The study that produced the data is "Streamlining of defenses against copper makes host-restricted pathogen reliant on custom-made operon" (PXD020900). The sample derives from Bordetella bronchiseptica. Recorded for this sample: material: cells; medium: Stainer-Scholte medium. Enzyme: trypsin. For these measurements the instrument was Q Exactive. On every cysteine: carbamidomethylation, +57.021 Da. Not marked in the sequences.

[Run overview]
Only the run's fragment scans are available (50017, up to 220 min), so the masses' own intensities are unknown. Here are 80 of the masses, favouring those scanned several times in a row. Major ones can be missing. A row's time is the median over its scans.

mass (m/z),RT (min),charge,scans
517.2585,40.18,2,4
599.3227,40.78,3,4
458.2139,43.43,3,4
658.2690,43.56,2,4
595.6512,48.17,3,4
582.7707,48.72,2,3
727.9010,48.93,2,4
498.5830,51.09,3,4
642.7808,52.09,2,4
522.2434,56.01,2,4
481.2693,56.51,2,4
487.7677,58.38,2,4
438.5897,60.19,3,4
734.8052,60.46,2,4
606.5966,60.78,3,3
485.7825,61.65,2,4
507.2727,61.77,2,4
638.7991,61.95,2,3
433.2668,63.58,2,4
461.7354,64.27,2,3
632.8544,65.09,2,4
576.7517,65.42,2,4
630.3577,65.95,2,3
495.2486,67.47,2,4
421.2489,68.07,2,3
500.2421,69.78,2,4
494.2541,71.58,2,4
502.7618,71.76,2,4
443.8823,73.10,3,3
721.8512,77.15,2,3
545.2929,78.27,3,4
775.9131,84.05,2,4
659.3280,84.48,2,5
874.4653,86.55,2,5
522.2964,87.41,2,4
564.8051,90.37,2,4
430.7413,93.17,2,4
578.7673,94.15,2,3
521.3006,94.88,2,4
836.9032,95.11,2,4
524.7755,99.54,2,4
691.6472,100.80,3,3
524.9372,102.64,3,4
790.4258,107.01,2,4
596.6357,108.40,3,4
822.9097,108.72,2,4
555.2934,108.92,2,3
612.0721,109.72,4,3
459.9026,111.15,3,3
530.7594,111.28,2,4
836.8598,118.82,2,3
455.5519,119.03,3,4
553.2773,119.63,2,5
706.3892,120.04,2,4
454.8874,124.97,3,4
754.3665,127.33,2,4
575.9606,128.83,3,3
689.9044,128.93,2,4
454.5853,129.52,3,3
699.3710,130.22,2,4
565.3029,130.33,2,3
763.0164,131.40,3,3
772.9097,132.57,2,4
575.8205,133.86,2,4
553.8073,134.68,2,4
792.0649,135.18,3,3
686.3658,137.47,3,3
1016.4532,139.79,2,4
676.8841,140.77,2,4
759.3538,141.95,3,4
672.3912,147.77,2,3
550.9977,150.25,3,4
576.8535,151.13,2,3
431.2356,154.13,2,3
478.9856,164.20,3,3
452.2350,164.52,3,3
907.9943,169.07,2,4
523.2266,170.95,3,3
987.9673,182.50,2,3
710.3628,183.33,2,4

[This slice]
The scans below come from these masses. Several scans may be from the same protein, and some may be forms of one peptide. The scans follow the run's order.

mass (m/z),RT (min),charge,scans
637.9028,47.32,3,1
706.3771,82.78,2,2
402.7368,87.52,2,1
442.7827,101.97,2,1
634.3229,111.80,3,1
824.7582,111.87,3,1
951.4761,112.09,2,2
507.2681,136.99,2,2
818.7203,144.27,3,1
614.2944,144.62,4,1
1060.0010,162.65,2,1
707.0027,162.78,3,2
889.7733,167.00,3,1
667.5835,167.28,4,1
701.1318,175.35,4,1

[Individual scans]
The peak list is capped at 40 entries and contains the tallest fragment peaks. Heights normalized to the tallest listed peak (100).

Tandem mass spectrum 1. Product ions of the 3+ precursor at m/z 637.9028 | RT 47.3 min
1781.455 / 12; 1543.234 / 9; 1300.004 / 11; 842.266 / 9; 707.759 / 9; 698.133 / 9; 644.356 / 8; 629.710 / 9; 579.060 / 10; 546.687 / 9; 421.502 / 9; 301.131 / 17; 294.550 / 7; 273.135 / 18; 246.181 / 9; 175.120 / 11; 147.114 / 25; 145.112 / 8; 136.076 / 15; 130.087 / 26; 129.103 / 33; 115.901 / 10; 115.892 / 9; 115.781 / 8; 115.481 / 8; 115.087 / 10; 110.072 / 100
Marked peaks: none made
Hits: none found

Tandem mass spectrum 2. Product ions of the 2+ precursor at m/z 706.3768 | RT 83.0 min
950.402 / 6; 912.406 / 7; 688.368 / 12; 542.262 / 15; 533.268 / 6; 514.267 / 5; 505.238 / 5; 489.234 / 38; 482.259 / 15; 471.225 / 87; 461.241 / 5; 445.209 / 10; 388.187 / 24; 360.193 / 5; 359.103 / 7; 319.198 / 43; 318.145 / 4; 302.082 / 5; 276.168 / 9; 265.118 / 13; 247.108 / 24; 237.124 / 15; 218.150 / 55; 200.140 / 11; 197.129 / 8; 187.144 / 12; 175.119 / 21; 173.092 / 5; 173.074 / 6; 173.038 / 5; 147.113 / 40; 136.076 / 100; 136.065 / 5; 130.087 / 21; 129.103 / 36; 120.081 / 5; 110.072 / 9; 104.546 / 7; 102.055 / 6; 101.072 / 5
Marked peaks: none made
Hits: not identified

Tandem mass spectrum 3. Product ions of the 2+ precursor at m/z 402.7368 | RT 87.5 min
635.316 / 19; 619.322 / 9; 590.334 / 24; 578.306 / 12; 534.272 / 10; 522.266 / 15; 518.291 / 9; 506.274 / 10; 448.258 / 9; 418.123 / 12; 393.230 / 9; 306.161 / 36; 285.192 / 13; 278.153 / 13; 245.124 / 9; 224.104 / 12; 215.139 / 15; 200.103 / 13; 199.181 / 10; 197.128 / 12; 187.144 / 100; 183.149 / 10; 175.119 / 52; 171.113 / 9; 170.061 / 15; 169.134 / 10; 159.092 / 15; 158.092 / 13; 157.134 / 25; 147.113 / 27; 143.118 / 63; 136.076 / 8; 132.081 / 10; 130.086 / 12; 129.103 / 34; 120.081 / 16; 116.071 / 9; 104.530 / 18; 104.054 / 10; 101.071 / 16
Marked peaks:
  104.05 Imm-M
  129.10 y1-H2O
  130.09 y1-NH3
  147.11 y1
  187.14 a2
  197.13 b2-H2O
  200.10 int. AAG
  215.14 b2
  278.15 y2
  448.26 y4
  590.33 y6
Hits:
1) TLAAGLMK: 0.75

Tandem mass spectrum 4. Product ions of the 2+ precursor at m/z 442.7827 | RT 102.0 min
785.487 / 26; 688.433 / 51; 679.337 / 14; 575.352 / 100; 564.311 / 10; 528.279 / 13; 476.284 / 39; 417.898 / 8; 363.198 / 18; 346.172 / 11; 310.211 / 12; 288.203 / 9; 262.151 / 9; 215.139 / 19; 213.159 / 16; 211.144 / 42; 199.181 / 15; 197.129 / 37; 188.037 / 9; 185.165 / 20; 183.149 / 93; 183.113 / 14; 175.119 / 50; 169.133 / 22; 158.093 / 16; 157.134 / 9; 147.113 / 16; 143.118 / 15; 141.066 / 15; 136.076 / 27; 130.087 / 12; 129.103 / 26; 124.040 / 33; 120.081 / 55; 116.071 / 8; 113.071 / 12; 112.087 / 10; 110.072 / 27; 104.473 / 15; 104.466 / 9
Marked peaks:
  112.09 Imm-R-NH3
  158.09 y1-NH3
  169.13 a2
  175.12 y1
  183.15 int. PI-CO
  185.17 int. IV-CO
  197.13 b2
  211.14 int. PI
  213.16 int. IV
  215.14 int. LT
  262.15 y2
  310.21 b3
  346.17 y3-NH3
  363.20 y3
  476.28 y4
  575.35 y5
  688.43 y6
  785.49 y7
Hits:
1) VPIVLTSR: 0.99

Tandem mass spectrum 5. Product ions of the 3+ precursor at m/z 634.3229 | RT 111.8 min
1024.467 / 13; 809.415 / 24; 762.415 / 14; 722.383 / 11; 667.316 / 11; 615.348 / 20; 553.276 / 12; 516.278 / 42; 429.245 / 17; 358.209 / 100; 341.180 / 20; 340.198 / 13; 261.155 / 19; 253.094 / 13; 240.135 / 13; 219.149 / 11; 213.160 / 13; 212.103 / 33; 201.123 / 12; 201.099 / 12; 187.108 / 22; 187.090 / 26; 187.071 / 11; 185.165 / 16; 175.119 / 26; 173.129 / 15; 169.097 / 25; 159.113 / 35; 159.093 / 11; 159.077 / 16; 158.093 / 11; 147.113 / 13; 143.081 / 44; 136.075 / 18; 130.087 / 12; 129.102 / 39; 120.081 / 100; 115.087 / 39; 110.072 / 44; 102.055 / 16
Marked peaks:
  102.06 Imm-E
  110.07 Imm-H
  120.08 Imm-F
  129.10 y1-H2O
  130.09 y1-NH3
  147.11 y1
  159.08 int. SA
  159.11 a2
  169.10 b2-H2O
  187.11 b2
  212.10 int. PN
  240.14 b3-H2O
  253.09 int. HD
  261.16 y2
  340.20 y3-H2O
  341.18 y3-NH3
  358.21 y3
  429.25 y4
  516.28 y5
  615.35 y6
  762.42 y7
Hits:
1) VSAELAHDTGSAFVSAPNK: 0.90

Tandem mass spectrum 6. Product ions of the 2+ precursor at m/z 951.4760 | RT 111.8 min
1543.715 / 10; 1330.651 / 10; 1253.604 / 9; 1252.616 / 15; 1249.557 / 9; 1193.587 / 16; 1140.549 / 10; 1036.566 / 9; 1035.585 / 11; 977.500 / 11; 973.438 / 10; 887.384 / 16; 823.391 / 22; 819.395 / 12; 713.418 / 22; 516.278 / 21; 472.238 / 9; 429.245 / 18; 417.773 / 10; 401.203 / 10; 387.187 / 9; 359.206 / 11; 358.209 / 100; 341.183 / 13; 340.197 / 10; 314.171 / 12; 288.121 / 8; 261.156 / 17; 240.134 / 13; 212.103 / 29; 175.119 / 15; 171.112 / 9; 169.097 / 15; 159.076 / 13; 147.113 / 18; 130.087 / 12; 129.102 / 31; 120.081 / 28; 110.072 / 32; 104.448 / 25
Marked peaks:
  110.07 Imm-H
  120.08 Imm-F
  129.10 y1-H2O
  130.09 y1-NH3
  147.11 y1
  159.08 int. SA
  169.10 b2-H2O
  212.10 int. PN
  240.13 b3-H2O
  261.16 y2
  288.12 int. SAE
  314.17 int. AEL
  340.20 y3-H2O
  341.18 y3-NH3
  358.21 y3
  387.19 b4
  401.20 int. SAEL
  429.25 y4
  516.28 y5
  823.39 b8
  977.50 y10
  1193.59 y12
  1330.65 y13
  1543.72 b16
Hits:
1) VSAELAHDTGSAFVSAPNK as its M+1 isotope: 0.99

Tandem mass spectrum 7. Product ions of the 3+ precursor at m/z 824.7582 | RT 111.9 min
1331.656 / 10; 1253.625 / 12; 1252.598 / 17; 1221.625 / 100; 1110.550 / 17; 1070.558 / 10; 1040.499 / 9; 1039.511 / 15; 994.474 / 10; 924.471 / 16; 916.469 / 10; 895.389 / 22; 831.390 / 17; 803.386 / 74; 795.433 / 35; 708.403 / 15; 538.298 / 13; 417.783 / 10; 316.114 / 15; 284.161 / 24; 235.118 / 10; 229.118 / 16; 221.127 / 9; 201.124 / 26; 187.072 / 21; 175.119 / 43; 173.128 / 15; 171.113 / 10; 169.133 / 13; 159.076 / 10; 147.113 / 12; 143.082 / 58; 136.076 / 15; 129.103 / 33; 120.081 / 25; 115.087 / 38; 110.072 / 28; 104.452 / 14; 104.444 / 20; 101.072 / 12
Marked peaks: none made
Hits: unassigned

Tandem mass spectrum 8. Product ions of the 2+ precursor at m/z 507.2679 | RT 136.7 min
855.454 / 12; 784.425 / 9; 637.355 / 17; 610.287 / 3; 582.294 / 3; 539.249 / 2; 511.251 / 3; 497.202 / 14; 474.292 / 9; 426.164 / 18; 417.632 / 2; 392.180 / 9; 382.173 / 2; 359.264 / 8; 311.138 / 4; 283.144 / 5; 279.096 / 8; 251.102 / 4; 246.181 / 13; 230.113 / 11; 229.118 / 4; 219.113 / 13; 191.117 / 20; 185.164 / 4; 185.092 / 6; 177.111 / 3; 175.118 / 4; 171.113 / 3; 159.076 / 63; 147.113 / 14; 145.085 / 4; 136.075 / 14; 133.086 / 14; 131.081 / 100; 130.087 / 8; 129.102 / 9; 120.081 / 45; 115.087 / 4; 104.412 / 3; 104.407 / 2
Marked peaks:
  120.08 Imm-F
  129.10 y1-H2O
  130.09 y1-NH3
  131.08 a2
  136.08 Imm-Y
  147.11 y1
  159.08 b2
  191.12 int. AF-CO
  219.11 int. AF
  229.12 int. DI
  230.11 b3
  246.18 y2
  251.10 int. YD-CO
  279.10 int. YD
  283.14 int. FY-CO
  311.14 int. FY
  359.26 y3
  382.17 int. AFY
  392.18 int. YDI
  426.16 int. FYD
  474.29 y4
  497.20 int. AFYD
  539.25 int. FYDI
  637.36 y5
  784.43 y6
  855.45 y7
Hits:
1) SAAFYDIVK: 0.99

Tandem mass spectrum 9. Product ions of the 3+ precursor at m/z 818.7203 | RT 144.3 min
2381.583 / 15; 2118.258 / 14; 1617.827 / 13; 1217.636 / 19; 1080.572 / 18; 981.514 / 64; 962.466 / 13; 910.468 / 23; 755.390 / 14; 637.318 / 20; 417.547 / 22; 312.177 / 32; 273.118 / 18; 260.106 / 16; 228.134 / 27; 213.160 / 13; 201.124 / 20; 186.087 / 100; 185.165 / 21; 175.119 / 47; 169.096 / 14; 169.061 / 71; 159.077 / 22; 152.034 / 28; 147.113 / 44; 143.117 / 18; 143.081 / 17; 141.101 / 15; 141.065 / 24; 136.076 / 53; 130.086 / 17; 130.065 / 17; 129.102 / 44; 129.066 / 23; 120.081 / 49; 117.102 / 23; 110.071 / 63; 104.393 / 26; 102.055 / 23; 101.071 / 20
Marked peaks:
  101.07 Imm-Q
  102.06 Imm-E
  110.07 Imm-H
  120.08 Imm-F
  143.08 int. AA
  169.06 b2-NH3
  175.12 y1
  186.09 b2
  273.12 b3
  312.18 y2
  910.47 y8
  981.51 y9
  1080.57 y10
  1217.64 y11
  1617.83 y15
Hits:
1) GQSSNDTFPTAMHVAAAVEVEHR: 0.90

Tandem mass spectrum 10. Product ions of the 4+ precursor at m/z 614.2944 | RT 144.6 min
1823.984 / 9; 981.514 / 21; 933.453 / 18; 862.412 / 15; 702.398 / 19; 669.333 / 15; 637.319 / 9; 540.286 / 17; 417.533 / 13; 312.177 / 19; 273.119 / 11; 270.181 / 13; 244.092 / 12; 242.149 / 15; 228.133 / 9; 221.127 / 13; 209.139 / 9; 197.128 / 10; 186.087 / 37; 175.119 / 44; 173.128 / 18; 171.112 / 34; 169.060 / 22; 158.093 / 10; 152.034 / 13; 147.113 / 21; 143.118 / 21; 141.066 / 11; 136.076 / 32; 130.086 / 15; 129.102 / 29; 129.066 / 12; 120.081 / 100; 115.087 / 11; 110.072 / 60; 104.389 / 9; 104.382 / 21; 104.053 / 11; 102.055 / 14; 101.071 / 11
The same neutral mass as scan 9, at another charge and at about the same time. Recurring here: scan 9's b2, b3, y1, y2 and y9.
Marked peaks:
  101.07 Imm-Q
  102.06 Imm-E
  104.05 Imm-M
  110.07 Imm-H
  120.08 Imm-F
  143.12 int. VA-CO
  158.09 a2
  169.06 b2-NH3
  171.11 int. VA
  175.12 y1
  186.09 b2
  242.15 int. VAA
  273.12 b3
  312.18 y2
  540.29 y4
  669.33 y5
  981.51 y9
Hits:
1) GQSSNDTFPTAMHVAAAVEVEHR: 0.90

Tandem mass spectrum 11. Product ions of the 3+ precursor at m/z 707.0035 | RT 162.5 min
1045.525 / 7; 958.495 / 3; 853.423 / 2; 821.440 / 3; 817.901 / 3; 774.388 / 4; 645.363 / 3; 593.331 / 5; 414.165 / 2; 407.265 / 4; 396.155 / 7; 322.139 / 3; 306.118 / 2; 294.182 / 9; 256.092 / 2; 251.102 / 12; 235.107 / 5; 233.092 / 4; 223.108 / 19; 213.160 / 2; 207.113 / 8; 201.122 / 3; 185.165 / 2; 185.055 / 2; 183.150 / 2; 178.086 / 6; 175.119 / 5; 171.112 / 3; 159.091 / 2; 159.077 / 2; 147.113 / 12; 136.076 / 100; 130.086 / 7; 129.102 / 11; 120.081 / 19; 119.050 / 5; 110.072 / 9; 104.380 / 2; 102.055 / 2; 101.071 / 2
Marked peaks:
  102.06 Imm-E
  110.07 Imm-H
  120.08 Imm-F
  129.10 y1-H2O
  130.09 y1-NH3
  136.08 Imm-Y
  147.11 y1
  159.08 int. AS
  201.12 int. SI
  207.11 int. YA-CO
  223.11 a2
  233.09 b2-H2O
  235.11 int. YA
  251.10 b2
  294.18 y2
  322.14 int. SYA
  396.16 b3-H2O
  407.27 y3
  414.17 b3
  593.33 y5
  774.39 y15²⁺
  817.90 y16²⁺
  821.44 y7
  853.42 y17²⁺
  958.50 y8
  1045.53 y9
Hits:
1) YSYASSGTGSISHLDGELFK: 0.99

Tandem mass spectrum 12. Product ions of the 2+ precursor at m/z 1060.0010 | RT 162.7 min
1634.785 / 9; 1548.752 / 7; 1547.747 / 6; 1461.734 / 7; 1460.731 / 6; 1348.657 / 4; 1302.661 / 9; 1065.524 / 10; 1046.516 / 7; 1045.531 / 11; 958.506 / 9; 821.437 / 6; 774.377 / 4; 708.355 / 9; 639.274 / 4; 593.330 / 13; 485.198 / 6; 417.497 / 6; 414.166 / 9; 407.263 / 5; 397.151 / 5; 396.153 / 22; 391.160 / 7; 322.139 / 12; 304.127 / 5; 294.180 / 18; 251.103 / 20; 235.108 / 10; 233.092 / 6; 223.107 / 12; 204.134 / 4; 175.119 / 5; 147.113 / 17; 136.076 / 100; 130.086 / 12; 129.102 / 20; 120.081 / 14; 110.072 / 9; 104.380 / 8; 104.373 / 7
Same neutral mass as scan 11, at another charge and at about the same time. Shared peaks include scan 11's y1, y2, y3, y5, y7, y8, y9 and y15²⁺.
Marked peaks:
  110.07 Imm-H
  120.08 Imm-F
  129.10 y1-H2O
  130.09 y1-NH3
  136.08 Imm-Y
  147.11 y1
  223.11 a2
  233.09 b2-H2O
  235.11 int. YA
  251.10 b2
  294.18 y2
  304.13 int. SYA-H2O
  322.14 int. SYA
  396.15 b3-H2O
  407.26 y3
  414.17 b3
  485.20 b4
  593.33 y5
  708.36 y6
  774.38 y15²⁺
  821.44 y7
  958.51 y8
  1045.53 y9
  1302.66 y12
  1460.73 y14
  1461.73 y14 13C
  1547.75 y15
  1548.75 y15 13C
  1634.79 y16
Hits:
1) YSYASSGTGSISHLDGELFK: 0.99

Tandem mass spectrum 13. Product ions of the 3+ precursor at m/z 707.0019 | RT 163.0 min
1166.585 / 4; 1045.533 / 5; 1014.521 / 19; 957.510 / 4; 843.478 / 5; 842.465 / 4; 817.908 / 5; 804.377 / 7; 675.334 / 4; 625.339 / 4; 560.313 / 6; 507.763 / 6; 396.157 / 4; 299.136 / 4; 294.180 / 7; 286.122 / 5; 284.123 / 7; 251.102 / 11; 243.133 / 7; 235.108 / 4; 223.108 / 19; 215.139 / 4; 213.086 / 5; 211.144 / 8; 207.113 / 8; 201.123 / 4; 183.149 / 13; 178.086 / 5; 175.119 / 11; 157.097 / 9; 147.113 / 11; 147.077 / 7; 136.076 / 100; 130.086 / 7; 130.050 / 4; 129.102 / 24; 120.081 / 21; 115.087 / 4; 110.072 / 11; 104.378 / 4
The same neutral mass as scan 12, in a different charge state and at about the same time. The peaks in common include that scan's b2, y1, y2 and y9.
Marked peaks:
  110.07 Imm-H
  120.08 Imm-F
  129.10 y1-H2O
  130.09 y1-NH3
  136.08 Imm-Y
  147.11 y1
  201.12 int. SI
  207.11 int. YA-CO
  215.14 int. EL-CO
  223.11 a2
  235.11 int. YA
  243.13 int. EL
  251.10 b2
  294.18 y2
  396.16 b3-H2O
  817.91 y16²⁺
  1045.53 y9
Hits:
1) YSYASSGTGSISHLDGELFK: 0.90

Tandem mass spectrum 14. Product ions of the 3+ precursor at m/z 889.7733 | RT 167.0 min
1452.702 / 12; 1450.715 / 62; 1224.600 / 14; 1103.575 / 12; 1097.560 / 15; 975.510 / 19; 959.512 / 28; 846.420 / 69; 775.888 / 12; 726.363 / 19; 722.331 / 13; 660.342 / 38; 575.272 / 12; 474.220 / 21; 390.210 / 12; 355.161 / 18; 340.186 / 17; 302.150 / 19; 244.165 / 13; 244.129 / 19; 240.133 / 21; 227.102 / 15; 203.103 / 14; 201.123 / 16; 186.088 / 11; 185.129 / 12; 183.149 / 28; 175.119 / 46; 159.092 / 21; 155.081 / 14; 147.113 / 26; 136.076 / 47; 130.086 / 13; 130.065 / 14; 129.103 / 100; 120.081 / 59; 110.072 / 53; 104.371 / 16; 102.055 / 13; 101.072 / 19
Marked peaks:
  101.07 Imm-Q
  102.06 Imm-E
  110.07 Imm-H
  120.08 Imm-F
  155.08 int. GP
  159.09 Imm-W
  175.12 y1
  203.10 a2
  227.10 int. PE
  244.13 int. KD
  302.15 int. FGP
  340.19 int. PIE
  355.16 int. PEQ
  474.22 b4
  575.27 b5
  660.34 y6
  722.33 b6
  846.42 y7
  959.51 y8
  1097.56 y19²⁺
  1224.60 y10
  1450.72 y12
Hits:
1) TEKDTFGPIEVPEQHLWGAQTQR: 0.90

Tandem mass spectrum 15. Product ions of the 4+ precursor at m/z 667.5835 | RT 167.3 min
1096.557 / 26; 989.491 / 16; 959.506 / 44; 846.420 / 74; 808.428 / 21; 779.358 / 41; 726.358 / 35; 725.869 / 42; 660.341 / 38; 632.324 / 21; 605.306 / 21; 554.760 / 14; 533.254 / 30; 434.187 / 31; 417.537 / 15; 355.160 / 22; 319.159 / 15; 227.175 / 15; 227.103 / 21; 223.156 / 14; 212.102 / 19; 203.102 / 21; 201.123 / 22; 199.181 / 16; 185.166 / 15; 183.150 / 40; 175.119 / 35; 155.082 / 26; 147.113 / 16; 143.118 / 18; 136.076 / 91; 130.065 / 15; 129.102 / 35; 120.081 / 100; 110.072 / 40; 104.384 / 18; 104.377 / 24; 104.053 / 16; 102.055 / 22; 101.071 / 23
Same neutral mass as scan 14, in a different charge state and at about the same time. Shared peaks include that scan's y1, y6, y7 and y8.
Marked peaks:
  101.07 Imm-Q
  102.06 Imm-E
  110.07 Imm-H
  120.08 Imm-F
  155.08 int. GP
  175.12 y1
  203.10 a2
  227.10 int. PE
  355.16 int. PEQ
  605.31 int. PEQHL
  660.34 y6
  725.87 y12²⁺
  779.36 b7
  846.42 y7
  959.51 y8
  989.49 b9
  1096.56 y9
Hits:
1) TEKDTFGPIEVPEQHLWGAQTQR: 0.90

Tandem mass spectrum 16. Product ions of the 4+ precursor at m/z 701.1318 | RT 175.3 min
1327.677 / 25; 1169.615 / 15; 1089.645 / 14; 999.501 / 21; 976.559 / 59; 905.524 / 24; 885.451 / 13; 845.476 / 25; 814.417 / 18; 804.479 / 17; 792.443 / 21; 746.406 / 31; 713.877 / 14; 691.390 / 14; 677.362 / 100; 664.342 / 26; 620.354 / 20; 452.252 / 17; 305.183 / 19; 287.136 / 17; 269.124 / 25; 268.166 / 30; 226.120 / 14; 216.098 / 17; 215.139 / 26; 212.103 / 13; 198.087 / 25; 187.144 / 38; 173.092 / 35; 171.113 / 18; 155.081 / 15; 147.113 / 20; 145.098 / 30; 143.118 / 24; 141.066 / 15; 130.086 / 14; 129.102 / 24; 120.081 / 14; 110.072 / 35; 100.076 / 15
Marked peaks:
  110.07 Imm-H
  120.08 Imm-F
  129.10 y1-H2O
  130.09 y1-NH3
  143.12 int. GL-CO
  145.10 a2
  147.11 y1
  155.08 b2-H2O
  171.11 int. GL
  173.09 b2
  187.14 int. TL-CO
  198.09 int. GGT-H2O
  215.14 int. TL
  216.10 int. GGT
  226.12 int. PQ
  268.17 b3-H2O
  287.14 int. GGTA
  305.18 y3
  452.25 y4
  664.34 y13²⁺
  677.36 y6
  713.88 y14²⁺
  792.44 b8
  814.42 y7
  845.48 b19²⁺
  885.45 y8
  905.52 b9
  976.56 b10
  999.50 y9
  1089.65 b11
  1169.62 y11
  1327.68 y13
Hits:
1) ATLAGLHQLAIGGTAVGTGLNAHPQFSAK: 0.99

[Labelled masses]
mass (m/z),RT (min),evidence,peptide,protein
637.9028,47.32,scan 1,unlabelled,-
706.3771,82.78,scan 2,unlabelled,-
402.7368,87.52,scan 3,TLAAGLMK (uncertain),"fumC, if the peptide is right"
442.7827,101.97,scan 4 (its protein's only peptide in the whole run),VPIVLTSR,Phosphate acetyl/butaryl transferase (A0A0H3LKQ2) (rests on one peptide)
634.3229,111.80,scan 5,VSAELAHDTGSAFVSAPNK,fumC
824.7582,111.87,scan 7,unlabelled,-
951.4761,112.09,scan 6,VSAELAHDTGSAFVSAPNK as its M+1 isotope,fumC
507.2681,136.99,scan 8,SAAFYDIVK,fumC
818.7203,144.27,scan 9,GQSSNDTFPTAMHVAAAVEVEHR,fumC
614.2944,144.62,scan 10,GQSSNDTFPTAMHVAAAVEVEHR,fumC
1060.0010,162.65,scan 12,YSYASSGTGSISHLDGELFK,Tripartite tricarboxylate transporter family receptor (A0ABR4RBL0)
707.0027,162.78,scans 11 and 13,YSYASSGTGSISHLDGELFK,Tripartite tricarboxylate transporter family receptor (A0ABR4RBL0)
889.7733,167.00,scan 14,TEKDTFGPIEVPEQHLWGAQTQR,fumC
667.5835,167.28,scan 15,TEKDTFGPIEVPEQHLWGAQTQR,fumC
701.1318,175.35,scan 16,ATLAGLHQLAIGGTAVGTGLNAHPQFSAK,fumC

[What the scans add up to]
- Scans 5, 6, 8, 9, 10, 14, 15 and 16: 5 peptides of Fumarate hydratase class II (fumC, Q7WG65). These scans cover residues 5-27, 136-158, 174-182 and 216-263 of its 463 residues. Scan 3 may belong here too.